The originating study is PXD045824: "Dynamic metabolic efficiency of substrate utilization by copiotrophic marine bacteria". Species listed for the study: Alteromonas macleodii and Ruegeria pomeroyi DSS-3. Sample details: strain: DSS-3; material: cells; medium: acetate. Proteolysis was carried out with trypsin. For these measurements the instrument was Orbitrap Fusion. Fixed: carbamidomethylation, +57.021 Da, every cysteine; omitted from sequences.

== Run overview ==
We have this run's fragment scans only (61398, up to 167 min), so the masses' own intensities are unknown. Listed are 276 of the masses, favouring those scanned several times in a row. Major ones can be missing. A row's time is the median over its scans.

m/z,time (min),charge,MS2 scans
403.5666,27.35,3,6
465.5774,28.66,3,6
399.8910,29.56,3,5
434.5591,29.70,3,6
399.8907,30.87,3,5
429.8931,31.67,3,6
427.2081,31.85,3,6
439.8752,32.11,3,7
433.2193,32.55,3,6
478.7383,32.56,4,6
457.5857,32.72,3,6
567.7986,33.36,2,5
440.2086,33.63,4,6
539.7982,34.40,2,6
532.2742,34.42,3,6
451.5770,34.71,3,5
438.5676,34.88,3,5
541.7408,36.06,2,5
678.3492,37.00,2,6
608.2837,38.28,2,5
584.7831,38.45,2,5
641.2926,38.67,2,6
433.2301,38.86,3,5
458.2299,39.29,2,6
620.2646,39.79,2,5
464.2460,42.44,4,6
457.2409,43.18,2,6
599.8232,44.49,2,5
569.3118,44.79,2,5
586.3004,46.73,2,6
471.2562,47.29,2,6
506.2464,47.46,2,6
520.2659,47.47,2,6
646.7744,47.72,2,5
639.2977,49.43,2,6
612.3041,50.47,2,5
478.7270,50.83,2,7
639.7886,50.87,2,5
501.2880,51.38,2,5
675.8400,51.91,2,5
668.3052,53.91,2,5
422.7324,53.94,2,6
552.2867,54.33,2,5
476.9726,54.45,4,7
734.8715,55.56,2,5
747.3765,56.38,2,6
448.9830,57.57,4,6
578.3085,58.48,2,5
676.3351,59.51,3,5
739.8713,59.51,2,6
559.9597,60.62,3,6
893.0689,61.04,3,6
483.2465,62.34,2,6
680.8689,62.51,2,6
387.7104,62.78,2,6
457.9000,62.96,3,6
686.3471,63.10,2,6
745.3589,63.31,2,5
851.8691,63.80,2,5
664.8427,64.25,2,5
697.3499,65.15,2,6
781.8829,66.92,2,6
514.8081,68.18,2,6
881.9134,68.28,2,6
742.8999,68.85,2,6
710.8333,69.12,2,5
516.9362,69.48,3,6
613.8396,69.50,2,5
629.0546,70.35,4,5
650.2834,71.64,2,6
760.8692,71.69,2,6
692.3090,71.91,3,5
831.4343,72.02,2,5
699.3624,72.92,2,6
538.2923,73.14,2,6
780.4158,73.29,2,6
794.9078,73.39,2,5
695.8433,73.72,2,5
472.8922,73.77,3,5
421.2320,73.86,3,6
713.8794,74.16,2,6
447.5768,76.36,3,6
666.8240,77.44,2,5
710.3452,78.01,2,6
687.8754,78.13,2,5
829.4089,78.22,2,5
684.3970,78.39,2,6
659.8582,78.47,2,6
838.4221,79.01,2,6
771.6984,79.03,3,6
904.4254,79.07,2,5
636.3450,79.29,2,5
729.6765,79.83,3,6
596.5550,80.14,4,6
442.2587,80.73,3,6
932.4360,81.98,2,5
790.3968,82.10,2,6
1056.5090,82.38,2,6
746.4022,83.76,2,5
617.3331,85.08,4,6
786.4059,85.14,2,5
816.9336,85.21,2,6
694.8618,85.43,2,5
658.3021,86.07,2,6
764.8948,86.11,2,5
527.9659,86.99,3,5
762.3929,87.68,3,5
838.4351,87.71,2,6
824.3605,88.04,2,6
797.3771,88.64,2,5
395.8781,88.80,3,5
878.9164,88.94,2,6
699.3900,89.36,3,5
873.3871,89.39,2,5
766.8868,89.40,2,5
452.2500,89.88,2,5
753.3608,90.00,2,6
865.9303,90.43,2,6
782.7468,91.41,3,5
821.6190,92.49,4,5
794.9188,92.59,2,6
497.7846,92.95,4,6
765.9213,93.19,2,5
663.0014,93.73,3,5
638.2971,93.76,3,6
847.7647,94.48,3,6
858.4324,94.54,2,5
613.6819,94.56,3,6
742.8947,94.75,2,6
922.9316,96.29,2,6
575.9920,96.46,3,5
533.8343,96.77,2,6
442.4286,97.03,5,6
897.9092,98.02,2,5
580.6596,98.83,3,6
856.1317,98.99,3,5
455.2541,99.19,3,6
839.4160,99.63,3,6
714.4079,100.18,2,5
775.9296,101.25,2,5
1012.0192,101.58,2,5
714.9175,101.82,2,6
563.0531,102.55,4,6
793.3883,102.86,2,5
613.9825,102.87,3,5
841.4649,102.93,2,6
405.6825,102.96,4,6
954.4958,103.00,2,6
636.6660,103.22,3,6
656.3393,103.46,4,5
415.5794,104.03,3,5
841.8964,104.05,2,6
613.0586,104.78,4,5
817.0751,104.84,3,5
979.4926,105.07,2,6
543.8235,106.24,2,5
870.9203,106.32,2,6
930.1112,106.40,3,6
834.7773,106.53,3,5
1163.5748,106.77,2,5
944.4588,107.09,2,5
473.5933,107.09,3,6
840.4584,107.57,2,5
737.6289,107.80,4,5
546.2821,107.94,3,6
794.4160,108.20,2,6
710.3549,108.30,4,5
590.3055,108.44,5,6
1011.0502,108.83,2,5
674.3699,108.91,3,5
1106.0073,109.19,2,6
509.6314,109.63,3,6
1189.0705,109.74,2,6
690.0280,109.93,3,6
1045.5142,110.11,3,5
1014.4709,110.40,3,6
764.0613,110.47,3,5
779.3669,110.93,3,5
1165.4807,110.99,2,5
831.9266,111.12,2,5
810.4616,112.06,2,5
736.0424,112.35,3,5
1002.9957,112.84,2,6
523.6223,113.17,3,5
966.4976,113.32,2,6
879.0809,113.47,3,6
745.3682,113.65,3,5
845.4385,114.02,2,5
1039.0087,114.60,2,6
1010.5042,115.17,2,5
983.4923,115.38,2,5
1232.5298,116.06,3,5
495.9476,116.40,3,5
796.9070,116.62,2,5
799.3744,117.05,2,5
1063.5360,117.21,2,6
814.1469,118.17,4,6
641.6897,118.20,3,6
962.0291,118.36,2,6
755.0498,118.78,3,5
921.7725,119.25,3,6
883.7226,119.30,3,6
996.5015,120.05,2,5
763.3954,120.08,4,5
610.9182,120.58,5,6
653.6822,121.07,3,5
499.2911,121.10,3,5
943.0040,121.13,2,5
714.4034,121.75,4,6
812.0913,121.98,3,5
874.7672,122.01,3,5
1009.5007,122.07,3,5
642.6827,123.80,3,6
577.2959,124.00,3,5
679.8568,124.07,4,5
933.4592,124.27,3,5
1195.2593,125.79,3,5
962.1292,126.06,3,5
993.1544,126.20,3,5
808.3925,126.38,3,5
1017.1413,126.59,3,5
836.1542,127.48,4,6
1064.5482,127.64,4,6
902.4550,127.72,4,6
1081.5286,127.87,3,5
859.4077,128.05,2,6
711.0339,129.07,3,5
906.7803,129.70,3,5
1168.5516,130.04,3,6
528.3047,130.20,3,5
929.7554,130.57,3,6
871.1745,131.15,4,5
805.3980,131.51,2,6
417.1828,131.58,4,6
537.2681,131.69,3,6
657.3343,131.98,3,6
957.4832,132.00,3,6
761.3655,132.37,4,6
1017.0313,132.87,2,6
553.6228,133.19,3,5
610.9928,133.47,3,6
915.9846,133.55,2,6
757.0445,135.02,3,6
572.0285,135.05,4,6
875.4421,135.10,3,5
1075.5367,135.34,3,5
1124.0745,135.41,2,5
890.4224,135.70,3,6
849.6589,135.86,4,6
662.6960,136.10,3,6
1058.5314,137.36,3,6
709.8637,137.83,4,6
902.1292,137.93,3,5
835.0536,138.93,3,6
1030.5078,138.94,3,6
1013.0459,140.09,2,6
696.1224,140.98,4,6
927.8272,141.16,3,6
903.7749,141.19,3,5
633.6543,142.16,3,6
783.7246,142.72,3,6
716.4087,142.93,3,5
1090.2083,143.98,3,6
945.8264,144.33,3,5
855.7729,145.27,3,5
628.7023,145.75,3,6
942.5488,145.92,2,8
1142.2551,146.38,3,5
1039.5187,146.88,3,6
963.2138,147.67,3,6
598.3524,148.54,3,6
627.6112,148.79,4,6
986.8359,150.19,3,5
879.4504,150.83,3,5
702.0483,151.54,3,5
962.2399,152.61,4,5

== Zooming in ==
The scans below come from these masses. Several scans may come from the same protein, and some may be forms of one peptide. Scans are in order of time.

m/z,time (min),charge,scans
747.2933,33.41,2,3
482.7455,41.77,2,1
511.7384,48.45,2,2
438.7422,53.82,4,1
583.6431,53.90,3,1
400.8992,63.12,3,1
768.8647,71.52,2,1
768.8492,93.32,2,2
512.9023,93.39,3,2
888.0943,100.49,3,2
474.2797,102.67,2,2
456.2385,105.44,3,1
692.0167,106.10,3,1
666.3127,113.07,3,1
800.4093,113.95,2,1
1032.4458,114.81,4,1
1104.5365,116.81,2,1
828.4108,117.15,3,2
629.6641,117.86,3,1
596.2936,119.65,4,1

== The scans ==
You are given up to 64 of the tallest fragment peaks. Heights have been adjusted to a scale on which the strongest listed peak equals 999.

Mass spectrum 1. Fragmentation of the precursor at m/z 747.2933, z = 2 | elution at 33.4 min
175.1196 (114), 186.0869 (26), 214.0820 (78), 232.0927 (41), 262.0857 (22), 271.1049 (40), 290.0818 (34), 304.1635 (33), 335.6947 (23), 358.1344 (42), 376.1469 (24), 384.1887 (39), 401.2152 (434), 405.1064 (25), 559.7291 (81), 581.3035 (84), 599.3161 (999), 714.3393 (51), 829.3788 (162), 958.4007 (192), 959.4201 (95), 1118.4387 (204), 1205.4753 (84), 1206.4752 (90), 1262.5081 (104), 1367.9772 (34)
Fragment ions:
175.1196,y1 +R
304.1635,y2 +E
401.2152,y3 +P
599.3161,y5 +PT
714.3393,y6 +D
829.3788,y7 +D
958.4007,y8 +E
1118.4387,y9 +C
559.7291,y9^2
1205.4753,y10 +S
1262.5081,y11 +G
232.0927,b3 +SGS
376.1469,b5 +GS
384.1887,y3-17
581.3035,y5-18
214.0820,b3-18
271.1049,b4-18
358.1344,b5-18
262.0857,int. CE-28
290.0818,int. CE
405.1064,int. CED
1206.4752,y10 13C
Proposed peptide: SGSGSCEDDPTPER
Reliability: 99%
From: N-acetylmuramoyl-L-alanine amidase (SPO2967, Q5LP82)

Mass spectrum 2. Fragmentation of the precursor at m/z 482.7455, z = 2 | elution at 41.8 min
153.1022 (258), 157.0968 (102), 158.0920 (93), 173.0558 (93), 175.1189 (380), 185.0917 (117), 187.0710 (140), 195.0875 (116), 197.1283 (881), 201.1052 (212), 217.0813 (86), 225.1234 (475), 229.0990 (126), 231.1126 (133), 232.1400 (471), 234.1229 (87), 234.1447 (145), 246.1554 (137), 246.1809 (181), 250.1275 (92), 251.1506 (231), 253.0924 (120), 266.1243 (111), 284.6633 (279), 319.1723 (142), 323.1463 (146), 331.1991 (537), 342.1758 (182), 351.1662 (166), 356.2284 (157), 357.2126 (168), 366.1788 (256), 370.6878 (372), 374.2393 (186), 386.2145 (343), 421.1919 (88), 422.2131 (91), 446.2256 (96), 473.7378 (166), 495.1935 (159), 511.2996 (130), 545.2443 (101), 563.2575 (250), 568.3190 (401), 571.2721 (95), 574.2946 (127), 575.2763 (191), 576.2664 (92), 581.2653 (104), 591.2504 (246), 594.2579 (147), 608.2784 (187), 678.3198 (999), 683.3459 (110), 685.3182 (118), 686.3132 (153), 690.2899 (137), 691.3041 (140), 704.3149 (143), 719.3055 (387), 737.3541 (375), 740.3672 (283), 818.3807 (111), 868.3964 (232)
Fragment ions:
246.1809,y2 +VK
374.2393,y3 +Q
511.2996,y4 +H
568.3190,y5 +G
284.6633,y5^2
683.3459,y6 +D
342.1758,y6^2
740.3672,y7 +G
370.6878,y7^2
225.1234,b2 +[-17.0265]-QL
591.2504,b6
719.3055,b7 +Q
818.3807,b8 +V
356.2284,y3-18
357.2126,y3-17
197.1283,a2
563.2575,a6
473.7378,precursor-18^2
323.1463,int. GHQ
422.2131,int. GHQV
Proposed peptide: [-17.0265]-QLGDGHQVK
Reliability: 99%
From: Oligopeptide/dipeptide ABC transporter, ATP-binding protein (SPO1656, Q5LSW0)
Looks chimeric with: LHDISGEDEDPSK/3 at m/z 481.22, with y2 234.1447, b2 251.1506, y3 331.1991, b3 366.1788, y4 446.2256, y6 690.2899

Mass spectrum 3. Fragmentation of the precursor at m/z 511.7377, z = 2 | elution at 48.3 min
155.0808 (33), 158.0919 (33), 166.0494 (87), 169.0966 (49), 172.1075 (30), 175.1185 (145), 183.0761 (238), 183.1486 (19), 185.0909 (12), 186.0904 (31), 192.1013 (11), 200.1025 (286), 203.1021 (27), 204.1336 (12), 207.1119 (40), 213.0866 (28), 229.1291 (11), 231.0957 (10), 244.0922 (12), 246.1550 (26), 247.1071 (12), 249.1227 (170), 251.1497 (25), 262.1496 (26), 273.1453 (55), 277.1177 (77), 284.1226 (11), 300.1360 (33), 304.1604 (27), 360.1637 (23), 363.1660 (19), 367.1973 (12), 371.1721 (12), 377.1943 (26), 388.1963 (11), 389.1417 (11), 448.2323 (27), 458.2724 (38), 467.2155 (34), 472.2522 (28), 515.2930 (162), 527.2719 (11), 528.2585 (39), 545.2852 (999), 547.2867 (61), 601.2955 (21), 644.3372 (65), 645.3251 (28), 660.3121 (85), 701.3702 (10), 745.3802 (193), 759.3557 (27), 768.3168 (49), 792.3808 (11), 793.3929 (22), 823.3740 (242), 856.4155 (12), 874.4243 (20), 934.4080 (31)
Fragment ions:
175.1185,y1 +R
246.1550,y2 +A
377.1943,y3 +M
448.2323,y4 +A
545.2852,y5 +P
273.1453,y5^2
660.3121,y6 +D
823.3740,y7 +Y
200.1025,b2 +AQ
363.1660,b3 +Y
158.0919,y1-17
229.1291,y2-17
528.2585,y5-17
934.4080,y8-17
467.2155,y8-18^2
183.0761,b2-17
172.1075,a2
169.0966,int. PA
185.0909,int. DP-28
213.0866,int. DP
284.1226,int. DPA
300.1360,int. PAM
371.1721,int. PAMA
Proposed peptide: AQYDPAMAR
Reliability: 99%
From: (S)-2-haloacid dehalogenase (SPO2473, Q5LQL5)
Looks chimeric with: FETEGPVSR/2 at m/z 511.25, with y2 262.1496, b2 277.1177, y4 458.2724, y5 515.2930, y6 644.3372, y7 745.3802, y8 874.4243

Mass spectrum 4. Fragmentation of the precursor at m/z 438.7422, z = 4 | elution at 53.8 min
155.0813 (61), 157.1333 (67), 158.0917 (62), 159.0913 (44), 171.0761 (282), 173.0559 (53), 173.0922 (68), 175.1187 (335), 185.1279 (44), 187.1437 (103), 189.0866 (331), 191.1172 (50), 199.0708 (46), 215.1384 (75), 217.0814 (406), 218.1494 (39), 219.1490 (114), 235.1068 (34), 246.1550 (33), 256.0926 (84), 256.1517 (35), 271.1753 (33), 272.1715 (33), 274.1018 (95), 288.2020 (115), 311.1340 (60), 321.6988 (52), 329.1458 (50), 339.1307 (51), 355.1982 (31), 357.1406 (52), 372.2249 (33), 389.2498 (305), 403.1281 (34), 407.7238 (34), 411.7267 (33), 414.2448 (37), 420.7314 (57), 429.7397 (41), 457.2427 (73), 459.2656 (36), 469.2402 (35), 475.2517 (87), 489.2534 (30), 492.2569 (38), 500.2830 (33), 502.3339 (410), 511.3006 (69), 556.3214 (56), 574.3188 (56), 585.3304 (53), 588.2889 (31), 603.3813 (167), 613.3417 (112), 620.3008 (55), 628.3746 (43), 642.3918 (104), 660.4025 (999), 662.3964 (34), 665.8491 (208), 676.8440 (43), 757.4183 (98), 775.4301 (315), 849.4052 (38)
Fragment ions:
175.1187,y1 +R
459.2656,y4 +GQV
556.3214,y5 +P
613.3417,y6 +G
665.8491,y12^2
173.0922,b2 +TA
158.0917,y1-17
155.0813,b2-18
Proposed peptide: TAFVPRPTEHGPGQVR isolated at M+3
Reliability: 80%
From: (S)-2-haloacid dehalogenase (SPO2473, Q5LQL5), if the peptide is right

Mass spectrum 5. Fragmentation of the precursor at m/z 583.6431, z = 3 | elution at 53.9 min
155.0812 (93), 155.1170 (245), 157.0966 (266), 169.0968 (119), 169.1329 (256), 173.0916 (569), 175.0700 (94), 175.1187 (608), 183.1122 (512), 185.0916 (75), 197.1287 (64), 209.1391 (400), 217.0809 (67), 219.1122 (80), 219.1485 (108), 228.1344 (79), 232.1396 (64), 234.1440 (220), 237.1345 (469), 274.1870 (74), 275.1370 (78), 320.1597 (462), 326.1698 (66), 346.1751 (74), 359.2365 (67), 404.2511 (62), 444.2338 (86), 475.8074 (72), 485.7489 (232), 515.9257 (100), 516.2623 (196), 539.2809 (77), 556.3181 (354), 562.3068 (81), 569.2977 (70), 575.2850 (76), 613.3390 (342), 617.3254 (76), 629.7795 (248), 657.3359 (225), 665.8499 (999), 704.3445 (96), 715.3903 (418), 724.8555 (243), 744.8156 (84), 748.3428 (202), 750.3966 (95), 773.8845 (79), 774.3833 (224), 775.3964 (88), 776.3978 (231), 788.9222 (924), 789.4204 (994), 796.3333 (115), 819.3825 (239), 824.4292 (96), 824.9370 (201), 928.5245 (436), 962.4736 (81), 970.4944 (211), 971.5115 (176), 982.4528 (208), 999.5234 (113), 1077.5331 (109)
Fragment ions:
175.1187,y1 +R
274.1870,y2 +V
556.3181,y5 +PGQ
613.3390,y6 +G
750.3966,y7 +H
1077.5331,y10 +PTE
617.3254,y11^2 +R
665.8499,y12^2 +P
715.3903,y13^2 +V
788.9222,y14^2 +F
824.4292,y15^2 +A
173.0916,b2 +TA
320.1597,b3 +F
999.5234,b9
962.4736,y9-18
657.3359,y12-17^2
155.0812,b2-18
169.1329,int. VP-28
197.1287,int. VP
219.1122,int. AF
228.1344,int. QV
789.4204,y14^2 13C
Proposed peptide: TAFVPRPTEHGPGQVR
Reliability: 99%
From: (S)-2-haloacid dehalogenase (SPO2473, Q5LQL5)

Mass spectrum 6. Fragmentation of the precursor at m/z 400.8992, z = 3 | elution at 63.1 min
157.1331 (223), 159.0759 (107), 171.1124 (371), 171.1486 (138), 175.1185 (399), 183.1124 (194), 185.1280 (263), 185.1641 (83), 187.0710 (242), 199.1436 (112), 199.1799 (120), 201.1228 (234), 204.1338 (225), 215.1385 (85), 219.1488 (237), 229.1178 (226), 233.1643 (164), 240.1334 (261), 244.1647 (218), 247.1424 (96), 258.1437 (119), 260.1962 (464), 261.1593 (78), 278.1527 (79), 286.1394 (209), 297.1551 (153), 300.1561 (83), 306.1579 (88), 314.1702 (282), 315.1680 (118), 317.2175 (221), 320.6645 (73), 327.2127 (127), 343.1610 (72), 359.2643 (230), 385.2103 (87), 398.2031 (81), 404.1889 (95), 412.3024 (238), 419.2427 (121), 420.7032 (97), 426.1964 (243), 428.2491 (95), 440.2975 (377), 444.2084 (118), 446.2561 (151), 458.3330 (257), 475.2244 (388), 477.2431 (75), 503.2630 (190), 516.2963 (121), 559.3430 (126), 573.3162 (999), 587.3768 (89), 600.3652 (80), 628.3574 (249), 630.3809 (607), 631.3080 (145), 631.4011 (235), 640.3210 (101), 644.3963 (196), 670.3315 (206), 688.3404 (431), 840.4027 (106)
Fragment ions:
260.1962,y2 +LK
359.2643,y3 +V
458.3330,y4 +V
587.3768,y5 +E
644.3963,y6 +G
258.1437,b2 +EK
315.1680,b3 +G
444.2084,b4 +E
240.1334,b2-18
297.1551,b3-18
426.1964,b4-18
Proposed peptide: EKGEIGEVVLK
Reliability: 99%
From: Oligopeptide/dipeptide ABC transporter, ATP-binding protein (SPO1656, Q5LSW0)

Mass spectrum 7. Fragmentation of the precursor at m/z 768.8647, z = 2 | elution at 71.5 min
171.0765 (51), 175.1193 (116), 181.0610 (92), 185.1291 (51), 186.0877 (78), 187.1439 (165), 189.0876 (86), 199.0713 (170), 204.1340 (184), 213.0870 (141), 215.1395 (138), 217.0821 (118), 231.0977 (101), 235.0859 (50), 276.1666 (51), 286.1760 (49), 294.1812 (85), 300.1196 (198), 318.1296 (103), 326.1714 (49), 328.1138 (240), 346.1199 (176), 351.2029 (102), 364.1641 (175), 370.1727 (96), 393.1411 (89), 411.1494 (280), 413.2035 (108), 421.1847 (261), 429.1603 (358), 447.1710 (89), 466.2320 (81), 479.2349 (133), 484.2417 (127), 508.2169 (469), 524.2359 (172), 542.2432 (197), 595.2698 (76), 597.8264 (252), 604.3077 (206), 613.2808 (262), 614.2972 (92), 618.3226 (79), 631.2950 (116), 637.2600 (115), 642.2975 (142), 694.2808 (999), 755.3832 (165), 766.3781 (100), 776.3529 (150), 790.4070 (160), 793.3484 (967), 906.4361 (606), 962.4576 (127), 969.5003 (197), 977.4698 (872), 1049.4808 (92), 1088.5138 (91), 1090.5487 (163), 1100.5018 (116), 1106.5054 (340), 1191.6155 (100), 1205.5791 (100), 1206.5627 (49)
Fragment ions:
204.1340,y2 +GK
364.1641,y3 +C
421.1847,y4 +G
508.2169,y5 +S
637.2600,y6 +E
694.2808,y7 +G
793.3484,y8 +V
906.4361,y9 +I
977.4698,y10 +A
1090.5487,y11 +L
217.0821,b2 +ES
346.1199,b3 +E
447.1710,b4 +T
631.2950,b6 +LA
199.0713,b2-18
328.1138,b3-18
429.1603,b4-18
542.2432,b5-18
613.2808,b6-18
189.0876,a2
318.1296,a3
185.1291,int. LA
187.1439,int. TL-28
213.0870,int. ET-18
215.1395,int. TL
231.0977,int. ET
286.1760,int. TLA
Proposed peptide: ESETLAIVGESGCGK
Reliability: 99%
From: Oligopeptide/dipeptide ABC transporter, ATP-binding protein (SPO1656, Q5LSW0)
Looks chimeric with: HNGVAYLCGQVGSGDSVAEQTR/3 at m/z 769.02, with y1 175.1193, y2 276.1666, b5 479.2349, y5 604.3077, b6 642.2975, b7 755.3832, y7 790.4070, y9 962.4576, y10 1049.4808, y11 1106.5054, y12 1205.5791

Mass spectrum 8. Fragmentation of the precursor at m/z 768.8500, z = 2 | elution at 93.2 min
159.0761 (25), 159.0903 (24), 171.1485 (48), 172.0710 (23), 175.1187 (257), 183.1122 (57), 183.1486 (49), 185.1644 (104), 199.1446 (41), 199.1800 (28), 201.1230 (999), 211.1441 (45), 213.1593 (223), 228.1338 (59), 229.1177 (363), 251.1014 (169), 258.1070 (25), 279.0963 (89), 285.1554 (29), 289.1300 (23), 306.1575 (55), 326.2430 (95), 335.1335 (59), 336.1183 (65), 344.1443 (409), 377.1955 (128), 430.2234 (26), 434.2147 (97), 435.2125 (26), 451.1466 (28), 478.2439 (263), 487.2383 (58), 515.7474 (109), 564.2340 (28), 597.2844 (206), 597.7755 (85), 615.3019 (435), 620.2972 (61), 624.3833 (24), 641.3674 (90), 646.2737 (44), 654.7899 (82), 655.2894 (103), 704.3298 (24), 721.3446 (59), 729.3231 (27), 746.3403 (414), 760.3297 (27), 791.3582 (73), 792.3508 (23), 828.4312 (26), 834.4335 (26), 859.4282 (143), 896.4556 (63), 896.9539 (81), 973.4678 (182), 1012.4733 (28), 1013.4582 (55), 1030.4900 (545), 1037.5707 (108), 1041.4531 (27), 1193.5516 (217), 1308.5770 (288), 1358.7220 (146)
Fragment ions:
175.1187,y1 +R
306.1575,y2 +M
377.1955,y3 +A
478.2439,y4 +T
615.3019,y5 +H
746.3403,y6 +M
859.4282,y7 +L
973.4678,y8 +N
487.2383,y8^2
1030.4900,y9 +G
515.7474,y9^2
1193.5516,y10 +Y
597.2844,y10^2
1308.5770,y11 +D
654.7899,y11^2
229.1177,b2 +DI
344.1443,b3 +D
564.2340,b5 +YG
791.3582,b7 +NL
289.1300,y2-17
729.3231,y6-17
1012.4733,y9-18
1013.4582,y9-17
646.2737,y11-17^2
1041.4531,b9-18
201.1230,a2
760.3297,precursor-17^2
172.0710,int. GN
228.1338,int. NL
251.1014,int. DY-28
279.0963,int. DY
285.1554,int. GNL
335.1335,int. YGN
336.1183,int. DYG
655.2894,y11^2 13C
Proposed peptide: DIDYGNLMHTAMR
Reliability: 99%
From: Stringent starvation protein B (SPO1907, Q5LS62)

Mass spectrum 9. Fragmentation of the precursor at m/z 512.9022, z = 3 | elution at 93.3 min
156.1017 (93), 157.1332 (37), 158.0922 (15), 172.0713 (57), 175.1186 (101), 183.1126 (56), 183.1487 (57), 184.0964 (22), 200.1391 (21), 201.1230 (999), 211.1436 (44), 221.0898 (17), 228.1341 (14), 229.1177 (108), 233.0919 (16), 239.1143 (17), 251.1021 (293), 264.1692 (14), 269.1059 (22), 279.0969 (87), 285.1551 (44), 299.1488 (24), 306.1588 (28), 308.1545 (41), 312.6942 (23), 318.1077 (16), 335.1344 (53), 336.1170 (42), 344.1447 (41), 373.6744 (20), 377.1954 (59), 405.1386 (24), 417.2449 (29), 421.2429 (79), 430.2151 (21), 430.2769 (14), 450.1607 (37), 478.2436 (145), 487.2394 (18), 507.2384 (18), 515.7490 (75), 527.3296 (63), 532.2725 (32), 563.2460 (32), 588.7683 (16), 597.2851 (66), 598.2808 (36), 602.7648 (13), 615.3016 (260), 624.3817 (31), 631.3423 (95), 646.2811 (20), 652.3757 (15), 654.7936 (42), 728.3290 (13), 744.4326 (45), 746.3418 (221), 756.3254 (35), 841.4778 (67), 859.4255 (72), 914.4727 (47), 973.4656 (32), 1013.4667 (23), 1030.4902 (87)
The same neutral mass as scan 8, at another charge and at about the same time. Recurring here: that scan's y6, y7, y8, y8^2, y9, y9^2, y10^2 and y11^2.
Fragment ions:
175.1186,y1 +R
306.1588,y2 +M
377.1954,y3 +A
478.2436,y4 +T
615.3016,y5 +H
308.1545,y5^2
746.3418,y6 +M
373.6744,y6^2
859.4255,y7 +L
430.2151,y7^2
973.4656,y8 +N
487.2394,y8^2
1030.4902,y9 +G
515.7490,y9^2
597.2851,y10^2 +Y
654.7936,y11^2 +D
229.1177,b2 +DI
344.1447,b3 +D
158.0922,y1-17
598.2808,y5-17
299.1488,y5-18^2
728.3290,y6-18
1013.4667,y9-17
507.2384,y9-17^2
588.7683,y10-17^2
646.2811,y11-17^2
201.1230,a2
172.0713,int. GN
200.1391,int. NL-28
221.0898,int. YG
228.1341,int. NL
239.1143,int. HT
251.1021,int. DY-28
269.1059,int. MH
279.0969,int. DY
285.1551,int. GNL
335.1344,int. YGN
336.1170,int. DYG
450.1607,int. DYGN
Proposed peptide: DIDYGNLMHTAMR
Reliability: 99%
From: Stringent starvation protein B (SPO1907, Q5LS62)
Looks chimeric with: GLIRPDFDPPALAR/3 at m/z 513.29, with y4 430.2769, y5 527.3296, y6 624.3817, b6 652.3757, b8 914.4727

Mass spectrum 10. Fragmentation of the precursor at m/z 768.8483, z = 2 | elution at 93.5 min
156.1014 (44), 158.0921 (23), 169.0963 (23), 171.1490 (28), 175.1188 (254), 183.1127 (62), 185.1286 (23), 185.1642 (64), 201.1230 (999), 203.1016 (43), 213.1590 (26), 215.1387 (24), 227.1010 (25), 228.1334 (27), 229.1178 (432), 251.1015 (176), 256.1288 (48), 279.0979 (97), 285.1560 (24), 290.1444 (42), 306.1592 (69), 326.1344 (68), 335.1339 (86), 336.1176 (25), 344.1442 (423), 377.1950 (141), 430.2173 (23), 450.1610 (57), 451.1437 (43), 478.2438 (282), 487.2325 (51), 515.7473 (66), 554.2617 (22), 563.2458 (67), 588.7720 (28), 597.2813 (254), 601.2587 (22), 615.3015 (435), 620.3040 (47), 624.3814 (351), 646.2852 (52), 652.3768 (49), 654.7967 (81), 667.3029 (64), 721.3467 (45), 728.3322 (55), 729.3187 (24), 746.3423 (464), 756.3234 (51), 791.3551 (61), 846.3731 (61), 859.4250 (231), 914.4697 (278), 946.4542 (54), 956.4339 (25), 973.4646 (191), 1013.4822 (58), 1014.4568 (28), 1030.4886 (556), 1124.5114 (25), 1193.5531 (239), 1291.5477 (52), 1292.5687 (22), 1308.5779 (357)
The same neutral mass as scan 9, at another charge and at about the same time. Recurring here: that scan's y7, y7^2, y8, y8^2, y9, y9^2, y10^2 and y11^2.
Fragment ions:
175.1188,y1 +R
306.1592,y2 +M
377.1950,y3 +A
478.2438,y4 +T
615.3015,y5 +H
746.3423,y6 +M
859.4250,y7 +L
430.2173,y7^2
973.4646,y8 +N
487.2325,y8^2
1030.4886,y9 +G
515.7473,y9^2
1193.5531,y10 +Y
597.2813,y10^2
1308.5779,y11 +D
654.7967,y11^2
229.1178,b2 +DI
344.1442,b3 +D
791.3551,b7
158.0921,y1-17
728.3322,y6-18
729.3187,y6-17
956.4339,y8-17
588.7720,y10-17^2
1291.5477,y11-17
646.2852,y11-17^2
326.1344,b3-18
201.1230,a2
228.1334,int. NL
251.1015,int. DY-28
279.0979,int. DY
285.1560,int. GNL
335.1339,int. YGN
336.1176,int. DYG
450.1610,int. DYGN
Proposed peptide: DIDYGNLMHTAMR
Reliability: 99%
From: Stringent starvation protein B (SPO1907, Q5LS62)

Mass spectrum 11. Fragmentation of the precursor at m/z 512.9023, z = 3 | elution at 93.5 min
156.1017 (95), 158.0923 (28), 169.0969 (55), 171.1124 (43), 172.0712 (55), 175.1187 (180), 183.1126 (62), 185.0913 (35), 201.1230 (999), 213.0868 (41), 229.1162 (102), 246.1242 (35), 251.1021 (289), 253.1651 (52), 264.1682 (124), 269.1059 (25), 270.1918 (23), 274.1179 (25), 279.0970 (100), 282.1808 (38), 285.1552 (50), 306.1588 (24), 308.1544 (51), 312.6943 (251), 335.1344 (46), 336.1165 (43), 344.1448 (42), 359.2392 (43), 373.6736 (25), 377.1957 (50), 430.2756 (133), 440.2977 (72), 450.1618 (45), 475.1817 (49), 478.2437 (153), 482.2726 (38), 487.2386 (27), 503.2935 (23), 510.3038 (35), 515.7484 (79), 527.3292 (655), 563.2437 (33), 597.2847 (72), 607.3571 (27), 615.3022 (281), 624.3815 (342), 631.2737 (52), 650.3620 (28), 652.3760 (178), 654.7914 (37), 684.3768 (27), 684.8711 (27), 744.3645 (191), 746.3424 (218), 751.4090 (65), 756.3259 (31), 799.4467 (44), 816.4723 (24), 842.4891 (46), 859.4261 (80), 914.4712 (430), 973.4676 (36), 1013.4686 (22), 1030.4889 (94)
Same precursor as scan 9 and at about the same time. Recurring here: that scan's y6^2, y7, y8, y8^2, y9, y9^2, y10^2 and y11^2.
Fragment ions:
175.1187,y1 +R
306.1588,y2 +M
377.1957,y3 +A
478.2437,y4 +T
615.3022,y5 +H
308.1544,y5^2
746.3424,y6 +M
373.6736,y6^2
859.4261,y7 +L
973.4676,y8 +N
487.2386,y8^2
1030.4889,y9 +G
515.7484,y9^2
597.2847,y10^2 +Y
654.7914,y11^2 +D
229.1162,b2 +DI
344.1448,b3 +D
158.0923,y1-17
1013.4686,y9-17
201.1230,a2
285.1552,int. GNL
335.1344,int. YGN
336.1165,int. DYG
450.1618,int. DYGN
Proposed peptide: DIDYGNLMHTAMR
Reliability: 99%
From: Stringent starvation protein B (SPO1907, Q5LS62)
Looks chimeric with: GLIRPDFDPPALAR/3 at m/z 513.29, with b2 171.1124, y3 359.2392, y4 430.2756, b4 440.2977, y5 527.3292, y6 624.3815, b6 652.3760, b7 799.4467, b8 914.4712

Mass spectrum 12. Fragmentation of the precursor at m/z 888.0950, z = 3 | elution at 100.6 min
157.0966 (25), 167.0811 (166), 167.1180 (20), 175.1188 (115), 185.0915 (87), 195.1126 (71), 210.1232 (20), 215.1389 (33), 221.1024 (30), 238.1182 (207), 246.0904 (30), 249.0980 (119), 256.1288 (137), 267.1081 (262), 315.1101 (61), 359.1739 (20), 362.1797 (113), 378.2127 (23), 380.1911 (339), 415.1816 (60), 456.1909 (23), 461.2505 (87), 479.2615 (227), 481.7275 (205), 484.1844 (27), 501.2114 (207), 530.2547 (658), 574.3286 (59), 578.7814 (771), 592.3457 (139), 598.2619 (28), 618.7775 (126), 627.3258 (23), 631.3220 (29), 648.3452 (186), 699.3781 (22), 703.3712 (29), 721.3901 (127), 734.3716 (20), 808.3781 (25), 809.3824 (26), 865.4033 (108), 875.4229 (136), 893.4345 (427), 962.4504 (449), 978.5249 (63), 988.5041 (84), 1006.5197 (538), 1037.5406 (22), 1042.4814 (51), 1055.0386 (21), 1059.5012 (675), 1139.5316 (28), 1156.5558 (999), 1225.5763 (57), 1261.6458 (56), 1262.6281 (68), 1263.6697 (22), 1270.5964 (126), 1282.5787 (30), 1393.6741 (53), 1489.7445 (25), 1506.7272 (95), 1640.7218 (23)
Fragment ions:
175.1188,y1 +R
648.3452,y5
808.3781,y6 +C
865.4033,y7 +G
962.4504,y8 +P
481.7275,y8^2
1059.5012,y9 +P
530.2547,y9^2
1156.5558,y10 +P
578.7814,y10^2
1270.5964,y11 +N
267.1081,b2 +EH
380.1911,b3 +I
479.2615,b4 +V
592.3457,b5 +L
721.3901,b6 +E
893.4345,b8 +GD
1006.5197,b9 +I
1261.6458,b12 +PSA
631.3220,b12^2
1506.7272,b14 +MN
1042.4814,y9-17
1139.5316,y10-17
249.0980,b2-18
362.1797,b3-18
461.2505,b4-18
574.3286,b5-18
703.3712,b6-18
875.4229,b8-18
988.5041,b9-18
978.5249,a9
157.0966,int. PS-28
167.0811,int. PS-18
167.1180,int. PP-28
185.0915,int. PS
195.1126,int. PP
238.1182,int. PSA-18
246.0904,int. MN
256.1288,int. PSA
315.1101,int. PGC
415.1816,int. LEGD
501.2114,int. PSAMN
598.2619,int. PSAMNP
Proposed peptide: EHIVLEGDIPSAMNPPPGCPFQTR
Reliability: 99%
From: Oligopeptide/dipeptide ABC transporter, ATP-binding protein (SPO1656, Q5LSW0)

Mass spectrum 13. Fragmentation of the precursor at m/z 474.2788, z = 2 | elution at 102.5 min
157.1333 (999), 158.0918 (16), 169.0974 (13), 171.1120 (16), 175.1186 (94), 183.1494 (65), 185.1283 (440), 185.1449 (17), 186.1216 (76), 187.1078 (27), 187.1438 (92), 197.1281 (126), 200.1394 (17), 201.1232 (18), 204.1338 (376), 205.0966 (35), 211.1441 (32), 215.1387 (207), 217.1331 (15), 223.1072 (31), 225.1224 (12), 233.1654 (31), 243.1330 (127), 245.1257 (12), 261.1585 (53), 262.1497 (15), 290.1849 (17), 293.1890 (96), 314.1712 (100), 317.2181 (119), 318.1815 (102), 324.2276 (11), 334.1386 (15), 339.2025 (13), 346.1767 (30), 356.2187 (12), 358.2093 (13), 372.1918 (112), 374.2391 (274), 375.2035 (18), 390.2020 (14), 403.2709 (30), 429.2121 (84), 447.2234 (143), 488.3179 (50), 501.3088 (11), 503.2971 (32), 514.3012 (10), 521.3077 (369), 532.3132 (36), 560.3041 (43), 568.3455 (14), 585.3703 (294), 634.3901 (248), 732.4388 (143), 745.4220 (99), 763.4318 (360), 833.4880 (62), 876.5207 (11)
Fragment ions:
204.1338,y2 +GK
317.2181,y3 +I
374.2391,y4 +G
521.3077,y5 +F
261.1585,y5^2
634.3901,y6 +I
763.4318,y7 +E
876.5207,y8 +L
185.1283,b2 +AL
314.1712,b3 +E
186.1216,y2-18
187.1078,y2-17
745.4220,y7-18
157.1333,a2
171.1120,int. GI
205.0966,int. FG
215.1387,int. LE-28
225.1224,int. LE-18
243.1330,int. LE
318.1815,int. IFG
356.2187,int. LEI
372.1918,int. EIF-18
375.2035,int. FGIG
390.2020,int. EIF
447.2234,int. EIFG
Proposed peptide: ALEIFGIGK
Reliability: 90%
From: Oligopeptide/dipeptide ABC transporter, ATP-binding protein (SPO1656, Q5LSW0)

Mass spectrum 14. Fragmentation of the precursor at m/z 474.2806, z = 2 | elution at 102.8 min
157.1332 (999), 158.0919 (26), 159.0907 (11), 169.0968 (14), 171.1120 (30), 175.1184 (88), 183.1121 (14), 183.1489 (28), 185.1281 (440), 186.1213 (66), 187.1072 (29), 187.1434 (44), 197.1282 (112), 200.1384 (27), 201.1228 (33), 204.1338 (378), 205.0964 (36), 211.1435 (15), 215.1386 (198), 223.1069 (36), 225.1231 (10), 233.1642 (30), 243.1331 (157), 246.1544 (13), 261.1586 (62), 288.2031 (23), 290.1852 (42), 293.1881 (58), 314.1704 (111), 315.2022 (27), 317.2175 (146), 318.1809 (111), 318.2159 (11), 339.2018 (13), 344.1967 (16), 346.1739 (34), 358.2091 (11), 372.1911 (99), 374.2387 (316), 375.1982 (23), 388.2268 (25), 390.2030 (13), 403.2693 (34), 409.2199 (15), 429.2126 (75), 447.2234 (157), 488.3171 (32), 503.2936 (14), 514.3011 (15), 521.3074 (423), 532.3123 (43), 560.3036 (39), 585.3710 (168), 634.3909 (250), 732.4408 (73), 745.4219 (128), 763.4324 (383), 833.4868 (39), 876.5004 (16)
Same precursor as scan 13 and at about the same time. The peaks in common include scan 13's b3, y2, y3, y4, y5, y5^2, y6 and y7.
Fragment ions:
204.1338,y2 +GK
317.2175,y3 +I
374.2387,y4 +G
521.3074,y5 +F
261.1586,y5^2
634.3909,y6 +I
763.4324,y7 +E
185.1281,b2 +AL
314.1704,b3 +E
186.1213,y2-18
187.1072,y2-17
745.4219,y7-18
157.1332,a2
171.1120,int. GI
205.0964,int. FG
215.1386,int. LE-28
225.1231,int. LE-18
243.1331,int. LE
318.1809,int. IFG
372.1911,int. EIF-18
390.2030,int. EIF
447.2234,int. EIFG
Proposed peptide: ALEIFGIGK
Reliability: 99%
From: Oligopeptide/dipeptide ABC transporter, ATP-binding protein (SPO1656, Q5LSW0)

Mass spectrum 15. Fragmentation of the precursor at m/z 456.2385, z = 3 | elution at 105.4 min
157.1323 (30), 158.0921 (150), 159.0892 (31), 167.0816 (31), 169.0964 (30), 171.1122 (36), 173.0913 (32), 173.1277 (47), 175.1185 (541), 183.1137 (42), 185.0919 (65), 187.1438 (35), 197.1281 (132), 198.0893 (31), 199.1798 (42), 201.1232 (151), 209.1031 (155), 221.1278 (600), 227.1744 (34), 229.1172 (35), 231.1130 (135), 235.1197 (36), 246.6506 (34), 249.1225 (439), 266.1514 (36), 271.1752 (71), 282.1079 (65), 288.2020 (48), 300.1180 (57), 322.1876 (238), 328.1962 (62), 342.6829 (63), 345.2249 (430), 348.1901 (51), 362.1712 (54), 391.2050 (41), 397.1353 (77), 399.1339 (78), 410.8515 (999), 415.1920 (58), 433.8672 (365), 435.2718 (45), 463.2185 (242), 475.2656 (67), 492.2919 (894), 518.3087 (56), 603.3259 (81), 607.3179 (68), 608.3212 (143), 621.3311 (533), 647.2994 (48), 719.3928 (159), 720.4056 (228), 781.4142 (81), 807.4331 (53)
Fragment ions:
175.1185,y1 +R
288.2020,y2 +L
345.2249,y3 +G
492.2919,y4 +F
246.6506,y4^2
621.3311,y5 +E
720.4056,y6 +V
807.4331,y7 +S
249.1225,b2 +TF
348.1901,b3 +V
463.2185,b4 +D
647.2994,b6 +PS
158.0921,y1-17
271.1752,y2-17
328.1962,y3-17
475.2656,y4-17
603.3259,y5-18
231.1130,b2-18
221.1278,a2
167.0816,int. PS-18
171.1122,int. GL
185.0919,int. PS
201.1232,int. VE-28
229.1172,int. VE
282.1079,int. DPS-18
300.1180,int. DPS
362.1712,int. FVD
Proposed peptide: TFVDPSVEFGLR
Reliability: 99%
From: Stringent starvation protein B (SPO1907, Q5LS62)

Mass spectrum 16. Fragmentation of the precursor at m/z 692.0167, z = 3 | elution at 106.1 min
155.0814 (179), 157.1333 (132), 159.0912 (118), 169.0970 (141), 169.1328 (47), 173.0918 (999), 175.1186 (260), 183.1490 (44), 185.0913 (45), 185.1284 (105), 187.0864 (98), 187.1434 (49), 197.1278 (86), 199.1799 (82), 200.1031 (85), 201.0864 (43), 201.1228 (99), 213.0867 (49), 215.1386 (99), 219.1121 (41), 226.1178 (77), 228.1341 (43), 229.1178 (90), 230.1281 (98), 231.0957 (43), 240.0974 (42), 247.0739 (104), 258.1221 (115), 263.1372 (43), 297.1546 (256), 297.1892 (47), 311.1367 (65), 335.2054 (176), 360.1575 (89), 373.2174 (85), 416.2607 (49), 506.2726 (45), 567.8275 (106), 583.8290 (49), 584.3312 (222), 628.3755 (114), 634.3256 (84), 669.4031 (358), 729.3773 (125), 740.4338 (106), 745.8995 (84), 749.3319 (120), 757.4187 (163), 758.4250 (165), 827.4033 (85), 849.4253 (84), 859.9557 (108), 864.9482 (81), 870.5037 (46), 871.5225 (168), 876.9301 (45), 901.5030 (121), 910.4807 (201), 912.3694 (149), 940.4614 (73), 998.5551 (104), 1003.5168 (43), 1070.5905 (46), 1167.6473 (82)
Fragment ions:
173.0918,y2 +PG
155.0814,b2 +GP
940.4614,b10
Proposed peptide: GPLCAADLAALPLHSAQNTPG
Reliability: 60%
From: N-acetylmuramoyl-L-alanine amidase (SPO2967, Q5LP82), if the peptide is right

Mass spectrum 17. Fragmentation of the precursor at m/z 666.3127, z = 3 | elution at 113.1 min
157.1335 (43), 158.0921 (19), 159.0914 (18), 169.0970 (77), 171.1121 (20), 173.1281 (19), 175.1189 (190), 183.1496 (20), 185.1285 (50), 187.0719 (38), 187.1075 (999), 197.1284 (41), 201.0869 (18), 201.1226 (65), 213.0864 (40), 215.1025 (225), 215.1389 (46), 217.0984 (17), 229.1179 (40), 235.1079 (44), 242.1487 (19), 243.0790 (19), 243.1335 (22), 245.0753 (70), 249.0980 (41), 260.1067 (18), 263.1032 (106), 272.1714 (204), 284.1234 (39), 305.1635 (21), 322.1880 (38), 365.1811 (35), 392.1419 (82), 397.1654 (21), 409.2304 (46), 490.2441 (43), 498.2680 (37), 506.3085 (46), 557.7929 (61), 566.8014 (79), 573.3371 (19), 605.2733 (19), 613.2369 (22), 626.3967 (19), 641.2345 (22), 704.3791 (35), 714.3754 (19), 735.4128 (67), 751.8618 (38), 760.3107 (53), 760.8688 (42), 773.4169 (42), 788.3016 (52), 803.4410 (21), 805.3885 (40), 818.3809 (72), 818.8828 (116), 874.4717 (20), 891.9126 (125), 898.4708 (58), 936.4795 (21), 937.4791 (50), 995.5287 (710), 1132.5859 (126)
Fragment ions:
175.1189,y1 +R
322.1880,y2 +F
506.3085,y4 +AL
735.4128,y6 +TQ
898.4708,y7 +Y
995.5287,y8 +P
498.2680,y8^2
1132.5859,y9 +H
566.8014,y9^2
760.8688,y12^2 +EMQ
818.3809,y13^2 +D
891.9126,y14^2 +F
215.1025,b2 +DV
158.0921,y1-17
305.1635,y2-17
557.7929,y9-18^2
751.8618,y12-18^2
187.1075,a2
157.1335,int. AL-28
185.1285,int. AL
235.1079,int. FD-28
245.0753,int. DE
260.1067,int. MQ
263.1032,int. FD
392.1419,int. FDE
397.1654,int. MQH
818.8828,y13^2 13C
Proposed peptide: DVFDEMQHPYTQALFR
Reliability: 99%
From: Oligopeptide/dipeptide ABC transporter, ATP-binding protein (SPO1656, Q5LSW0)

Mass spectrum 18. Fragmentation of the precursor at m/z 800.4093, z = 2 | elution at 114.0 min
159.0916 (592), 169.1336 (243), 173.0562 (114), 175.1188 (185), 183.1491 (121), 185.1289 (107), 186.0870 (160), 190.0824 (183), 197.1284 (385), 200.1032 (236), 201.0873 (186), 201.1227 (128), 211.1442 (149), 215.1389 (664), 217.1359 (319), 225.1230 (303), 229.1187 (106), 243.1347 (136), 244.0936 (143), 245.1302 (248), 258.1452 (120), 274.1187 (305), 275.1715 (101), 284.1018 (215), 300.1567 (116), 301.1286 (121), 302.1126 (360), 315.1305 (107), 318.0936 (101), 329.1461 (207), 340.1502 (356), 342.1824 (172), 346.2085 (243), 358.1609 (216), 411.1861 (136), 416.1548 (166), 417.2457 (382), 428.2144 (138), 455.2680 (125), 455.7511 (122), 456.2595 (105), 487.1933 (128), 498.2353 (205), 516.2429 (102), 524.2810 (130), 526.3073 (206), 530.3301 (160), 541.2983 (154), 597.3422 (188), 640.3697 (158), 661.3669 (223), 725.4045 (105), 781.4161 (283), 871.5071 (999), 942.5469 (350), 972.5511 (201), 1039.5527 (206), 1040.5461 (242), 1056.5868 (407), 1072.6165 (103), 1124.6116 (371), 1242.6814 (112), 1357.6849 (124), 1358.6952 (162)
Fragment ions:
275.1715,y2 +QK
346.2085,y3 +A
417.2457,y4 +A
530.3301,y5 +L
661.3669,y6 +M
871.5071,y8 +PI
942.5469,y9 +A
1056.5868,y10 +N
1357.6849,y12 +DW
243.1347,b2 +EI
358.1609,b3 +D
258.1452,y2-17
1039.5527,y10-17
225.1230,b2-18
340.1502,b3-18
215.1389,a2
183.1491,int. PI-28
185.1289,int. LA
186.0870,int. NA
201.1227,int. ID-28
211.1442,int. PI
217.1359,int. IM-28
229.1187,int. ID
245.1302,int. IM
274.1187,int. DW-28
301.1286,int. WN
302.1126,int. DW
342.1824,int. PIM
416.1548,int. DWN
455.2680,int. PIML
487.1933,int. DWNA
526.3073,int. PIMLA
597.3422,int. PIMLAA
159.0916,imm W
1358.6952,y12 13C
Proposed peptide: EIDWNAPIMLAAQK
Reliability: 99%
From: Oligopeptide/dipeptide ABC transporter, ATP-binding protein (SPO1656, Q5LSW0)
Looks chimeric with: QAEVIVAQAELIAANG/2 at m/z 798.94, with y2 190.0824, b2 200.1032, b3 329.1461, b4 428.2144, b5 541.2983, b6 640.3697

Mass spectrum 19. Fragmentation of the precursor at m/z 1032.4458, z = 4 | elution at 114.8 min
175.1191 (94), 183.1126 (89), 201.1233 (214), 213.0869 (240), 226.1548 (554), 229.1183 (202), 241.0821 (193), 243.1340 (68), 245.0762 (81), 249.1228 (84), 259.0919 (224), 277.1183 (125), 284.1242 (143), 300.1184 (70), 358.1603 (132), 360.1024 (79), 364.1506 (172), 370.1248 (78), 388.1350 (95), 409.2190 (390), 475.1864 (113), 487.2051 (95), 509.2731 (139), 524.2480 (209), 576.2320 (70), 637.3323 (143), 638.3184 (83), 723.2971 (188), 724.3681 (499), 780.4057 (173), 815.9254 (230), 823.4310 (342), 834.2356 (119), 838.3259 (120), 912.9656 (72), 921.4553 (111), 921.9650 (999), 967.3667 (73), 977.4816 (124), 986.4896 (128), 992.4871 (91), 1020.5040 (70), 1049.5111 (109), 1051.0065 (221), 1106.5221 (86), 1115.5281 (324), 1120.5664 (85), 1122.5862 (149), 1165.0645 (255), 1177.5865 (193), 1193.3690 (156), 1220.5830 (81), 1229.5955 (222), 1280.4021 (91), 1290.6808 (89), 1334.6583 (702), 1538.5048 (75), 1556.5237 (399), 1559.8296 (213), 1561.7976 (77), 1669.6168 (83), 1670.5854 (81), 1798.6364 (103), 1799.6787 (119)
Fragment ions:
175.1191,y1 +R
409.2190,y3 +SF
524.2480,y4 +D
637.3323,y5 +L
724.3681,y6 +S
823.4310,y7 +V
1122.5862,y10 +AEV
1334.6583,y12 +PD
780.4057,y14^2 +PK
815.9254,y15^2 +A
921.9650,y17^2 +PD
986.4896,y18^2 +E
1051.0065,y19^2 +E
1115.5281,y20^2 +E
1165.0645,y21^2 +V
1229.5955,y22^2 +E
277.1183,b2 +FE
364.1506,b3 +S
576.2320,b5 +PD
723.2971,b6 +F
838.3259,b7 +D
967.3667,b8 +E
1556.5237,b13
1669.6168,b14 +I
1798.6364,b15 +E
1220.5830,y11-17
912.9656,y17-18^2
977.4816,y18-18^2
1106.5221,y20-18^2
1538.5048,b13-18
249.1228,a2
183.1126,int. SL-18
201.1233,int. SL
213.0869,int. PD
226.1548,int. PK
229.1183,int. DI
241.0821,int. EE-18
243.1340,int. IE
245.0762,int. DE
259.0919,int. EE
284.1242,int. PDA
300.1184,int. SPD
358.1603,int. DIE
360.1024,int. DED
370.1248,int. EEE-18
388.1350,int. EEE
475.1864,int. PDFD
487.2051,int. EVEE
509.2731,int. PDAPK
638.3184,int. PKPDAE
Proposed peptide: FESPDFDEDDEDDIEVEEEPDAPKPDAEVVSLDSFR
Reliability: 99%
From: Stringent starvation protein B (SPO1907, Q5LS62)

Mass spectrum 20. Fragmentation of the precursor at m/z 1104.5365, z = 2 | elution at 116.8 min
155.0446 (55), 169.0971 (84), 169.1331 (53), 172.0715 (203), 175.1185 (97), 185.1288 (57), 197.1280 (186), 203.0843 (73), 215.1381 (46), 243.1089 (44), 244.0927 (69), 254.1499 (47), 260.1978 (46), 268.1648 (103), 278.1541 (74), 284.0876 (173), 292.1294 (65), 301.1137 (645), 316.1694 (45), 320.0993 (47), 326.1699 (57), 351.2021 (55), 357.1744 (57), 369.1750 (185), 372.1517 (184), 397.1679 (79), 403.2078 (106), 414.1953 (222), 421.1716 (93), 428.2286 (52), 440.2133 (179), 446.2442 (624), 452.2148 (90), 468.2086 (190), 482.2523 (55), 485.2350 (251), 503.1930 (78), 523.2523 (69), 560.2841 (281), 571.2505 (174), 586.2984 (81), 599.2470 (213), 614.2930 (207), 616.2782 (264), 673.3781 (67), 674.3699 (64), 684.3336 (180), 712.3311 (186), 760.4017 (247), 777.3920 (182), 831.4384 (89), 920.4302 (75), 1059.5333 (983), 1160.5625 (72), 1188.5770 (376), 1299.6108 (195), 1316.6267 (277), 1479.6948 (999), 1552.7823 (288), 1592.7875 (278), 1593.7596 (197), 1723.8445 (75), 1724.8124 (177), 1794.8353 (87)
Fragment ions:
278.1541,y2 +MK
446.2442,y4 +PA
560.2841,y5 +N
673.3781,y6 +L
760.4017,y7 +S
831.4384,y8 +A
1059.5333,y10 +PM
1188.5770,y11 +E
1316.6267,y12 +Q
1479.6948,y13 +Y
1592.7875,y14 +I
1723.8445,y15 +M
1794.8353,y16 +A
172.0715,b2 +GN
301.1137,b3 +E
414.1953,b4 +I
485.2350,b5 +A
616.2782,b6 +M
1299.6108,y12-17
155.0446,b2-17
284.0876,b3-17
397.1679,b4-17
468.2086,b5-17
599.2470,b6-17
712.3311,b7-17
169.0971,int. PA
185.1288,int. IA
203.0843,int. AM
244.0927,int. NE
292.1294,int. YQ
316.1694,int. IAM
357.1744,int. NEI
421.1716,int. YQE
614.2930,int. PMASLN
Proposed peptide: GNEIAMIYQEPMASLNPAMK
Reliability: 90%
From: Oligopeptide/dipeptide ABC transporter, ATP-binding protein (SPO1656, Q5LSW0)

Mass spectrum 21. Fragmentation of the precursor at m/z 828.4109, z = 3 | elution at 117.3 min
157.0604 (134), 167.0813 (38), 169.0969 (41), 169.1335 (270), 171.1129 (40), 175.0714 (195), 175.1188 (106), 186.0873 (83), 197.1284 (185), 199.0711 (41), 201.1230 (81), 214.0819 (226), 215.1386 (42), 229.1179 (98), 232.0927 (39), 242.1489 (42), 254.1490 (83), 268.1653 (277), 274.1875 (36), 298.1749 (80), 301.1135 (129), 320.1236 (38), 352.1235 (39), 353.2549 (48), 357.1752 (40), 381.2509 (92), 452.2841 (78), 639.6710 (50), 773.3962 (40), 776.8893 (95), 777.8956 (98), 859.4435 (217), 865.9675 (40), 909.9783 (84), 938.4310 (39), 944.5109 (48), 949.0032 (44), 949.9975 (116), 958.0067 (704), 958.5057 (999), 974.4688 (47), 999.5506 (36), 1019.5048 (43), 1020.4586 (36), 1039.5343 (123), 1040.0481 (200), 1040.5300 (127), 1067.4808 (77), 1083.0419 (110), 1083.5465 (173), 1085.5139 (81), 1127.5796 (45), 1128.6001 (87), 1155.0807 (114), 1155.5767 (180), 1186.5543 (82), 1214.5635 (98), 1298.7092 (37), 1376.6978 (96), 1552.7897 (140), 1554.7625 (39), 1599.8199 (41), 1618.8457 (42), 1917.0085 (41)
Fragment ions: no assignments
Proposed peptide: none found

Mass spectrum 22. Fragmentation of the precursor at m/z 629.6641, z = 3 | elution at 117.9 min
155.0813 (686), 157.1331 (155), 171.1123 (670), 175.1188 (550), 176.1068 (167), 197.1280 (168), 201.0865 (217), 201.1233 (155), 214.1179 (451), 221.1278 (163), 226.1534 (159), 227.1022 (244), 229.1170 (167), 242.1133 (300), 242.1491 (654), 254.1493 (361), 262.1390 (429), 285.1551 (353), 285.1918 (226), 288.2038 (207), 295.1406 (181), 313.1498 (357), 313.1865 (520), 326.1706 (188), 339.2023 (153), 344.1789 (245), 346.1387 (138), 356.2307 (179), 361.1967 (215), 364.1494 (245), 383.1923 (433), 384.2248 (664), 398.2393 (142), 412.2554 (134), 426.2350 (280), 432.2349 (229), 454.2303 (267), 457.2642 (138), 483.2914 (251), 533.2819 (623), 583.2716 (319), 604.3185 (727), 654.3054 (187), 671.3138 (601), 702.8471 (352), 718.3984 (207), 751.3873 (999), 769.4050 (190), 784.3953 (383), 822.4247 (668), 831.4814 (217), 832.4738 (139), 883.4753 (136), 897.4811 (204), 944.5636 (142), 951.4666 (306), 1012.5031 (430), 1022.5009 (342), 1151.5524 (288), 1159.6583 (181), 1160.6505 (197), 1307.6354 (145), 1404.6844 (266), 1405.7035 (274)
Fragment ions:
175.1188,y1 +R
361.1967,y2 +W
432.2349,y3 +A
533.2819,y4 +T
604.3185,y5 +A
751.3873,y6 +F
822.4247,y7 +A
951.4666,y8 +E
1022.5009,y9 +A
1151.5524,y10 +E
1307.6354,y12 +GV
1404.6844,y13 +P
702.8471,y13^2
171.1123,b2 +AV
242.1491,b3 +A
313.1865,b4 +A
384.2248,b5 +A
483.2914,b6 +V
285.1918,a4
356.2307,a5
155.0813,int. PG
197.1280,int. VP
201.0865,int. EA
201.1233,int. VE-28
214.1179,int. AAA
229.1170,int. VE
254.1493,int. VPG
339.2023,int. AAVP
383.1923,int. PGVE
454.2303,int. PGVEA
583.2716,int. PGVEAE
Proposed peptide: AVAAAVPGVEAEAFATAWR
Reliability: 99%
From: (S)-2-haloacid dehalogenase (SPO2473, Q5LQL5)

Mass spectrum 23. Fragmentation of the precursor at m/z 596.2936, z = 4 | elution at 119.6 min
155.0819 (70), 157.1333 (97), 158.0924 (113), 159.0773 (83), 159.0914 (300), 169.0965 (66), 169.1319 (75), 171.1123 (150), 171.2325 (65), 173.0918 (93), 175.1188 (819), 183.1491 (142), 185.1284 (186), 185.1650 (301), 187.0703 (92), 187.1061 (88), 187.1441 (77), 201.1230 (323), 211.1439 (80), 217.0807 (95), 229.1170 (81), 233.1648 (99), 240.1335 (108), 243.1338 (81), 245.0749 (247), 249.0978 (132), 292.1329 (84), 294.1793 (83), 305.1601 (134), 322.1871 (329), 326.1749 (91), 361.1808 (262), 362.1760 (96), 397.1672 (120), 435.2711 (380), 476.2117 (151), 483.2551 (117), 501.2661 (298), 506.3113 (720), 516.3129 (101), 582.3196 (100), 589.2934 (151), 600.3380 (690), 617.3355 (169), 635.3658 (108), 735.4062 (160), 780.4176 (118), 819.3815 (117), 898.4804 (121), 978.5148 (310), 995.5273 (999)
Compared with scan 17, this peptide measures about 385.23 Da heavier. Recurring here: scan 17's y1, y2, y4, y6, y7 and y8. Shifted by that mass: that scan's b2 to 600.3380 (b6 here).
Fragment ions:
175.1188,y1 +R
322.1871,y2 +F
435.2711,y3 +L
506.3113,y4 +A
735.4062,y6 +TQ
898.4804,y7 +Y
995.5273,y8 +P
501.2661,b5
600.3380,b6 +V
158.0924,y1-17
305.1601,y2-17
617.3355,y5-17
978.5148,y8-17
240.1335,b3-18
483.2551,b5-18
582.3196,b6-18
157.1333,int. AL-28
185.1284,int. AL
201.1230,int. SI
217.0807,int. DE-28
245.0749,int. DE
397.1672,int. MQH
Proposed peptide: GSIKDVFDEMQHPYTQALFR
Reliability: 90%
From: Oligopeptide/dipeptide ABC transporter, ATP-binding protein (SPO1656, Q5LSW0)

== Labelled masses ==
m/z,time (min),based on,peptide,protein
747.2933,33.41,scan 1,SGSGSCEDDPTPER,N-acetylmuramoyl-L-alanine amidase (Q5LP82)
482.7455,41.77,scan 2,[-17.0265]-QLGDGHQVK,"Oligopeptide/dipeptide ABC transporter, ATP-binding protein (Q5LSW0)"
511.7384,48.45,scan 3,AQYDPAMAR,(S)-2-haloacid dehalogenase (Q5LQL5)
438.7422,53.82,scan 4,TAFVPRPTEHGPGQVR isolated at M+3 (uncertain),"(S)-2-haloacid dehalogenase (Q5LQL5), if the peptide is right"
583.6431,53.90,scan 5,TAFVPRPTEHGPGQVR,(S)-2-haloacid dehalogenase (Q5LQL5)
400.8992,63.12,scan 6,EKGEIGEVVLK,"Oligopeptide/dipeptide ABC transporter, ATP-binding protein (Q5LSW0)"
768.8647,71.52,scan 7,ESETLAIVGESGCGK,"Oligopeptide/dipeptide ABC transporter, ATP-binding protein (Q5LSW0)"
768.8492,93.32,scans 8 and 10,DIDYGNLMHTAMR,Stringent starvation protein B (Q5LS62)
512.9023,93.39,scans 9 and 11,DIDYGNLMHTAMR,Stringent starvation protein B (Q5LS62)
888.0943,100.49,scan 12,EHIVLEGDIPSAMNPPPGCPFQTR,"Oligopeptide/dipeptide ABC transporter, ATP-binding protein (Q5LSW0)"
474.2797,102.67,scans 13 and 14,ALEIFGIGK,"Oligopeptide/dipeptide ABC transporter, ATP-binding protein (Q5LSW0)"
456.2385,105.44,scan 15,TFVDPSVEFGLR,Stringent starvation protein B (Q5LS62)
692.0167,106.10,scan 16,GPLCAADLAALPLHSAQNTPG (uncertain),"N-acetylmuramoyl-L-alanine amidase (Q5LP82), if the peptide is right"
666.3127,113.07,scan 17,DVFDEMQHPYTQALFR,"Oligopeptide/dipeptide ABC transporter, ATP-binding protein (Q5LSW0)"
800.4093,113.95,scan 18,EIDWNAPIMLAAQK,"Oligopeptide/dipeptide ABC transporter, ATP-binding protein (Q5LSW0)"
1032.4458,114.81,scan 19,FESPDFDEDDEDDIEVEEEPDAPKPDAEVVSLDSFR,Stringent starvation protein B (Q5LS62)
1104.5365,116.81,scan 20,GNEIAMIYQEPMASLNPAMK,"Oligopeptide/dipeptide ABC transporter, ATP-binding protein (Q5LSW0)"
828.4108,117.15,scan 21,unknown,-
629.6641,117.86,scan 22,AVAAAVPGVEAEAFATAWR,(S)-2-haloacid dehalogenase (Q5LQL5)
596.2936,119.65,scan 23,GSIKDVFDEMQHPYTQALFR,"Oligopeptide/dipeptide ABC transporter, ATP-binding protein (Q5LSW0)"

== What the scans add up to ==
- Scans 2, 6, 7, 12, 13, 14, 17, 18, 20 and 23: 9 peptides of Oligopeptide/dipeptide ABC transporter, ATP-binding protein (SPO1656, Q5LSW0). These scans cover residues 140-159, 288-307, 377-401, 437-451, 516-524, 667-690 and 711-719 of its 739 residues.
- Scans 3, 5 and 22: 3 peptides of (S)-2-haloacid dehalogenase (SPO2473, Q5LQL5). These scans cover residues 38-65 and 202-217 of its 253 residues. Scan 4 may belong here too.
- Scans 8, 9, 10, 11, 15 and 19: 3 peptides of Stringent starvation protein B (SPO1907, Q5LS62). These scans cover residues 4-16 and 102-149 of its 151 residues.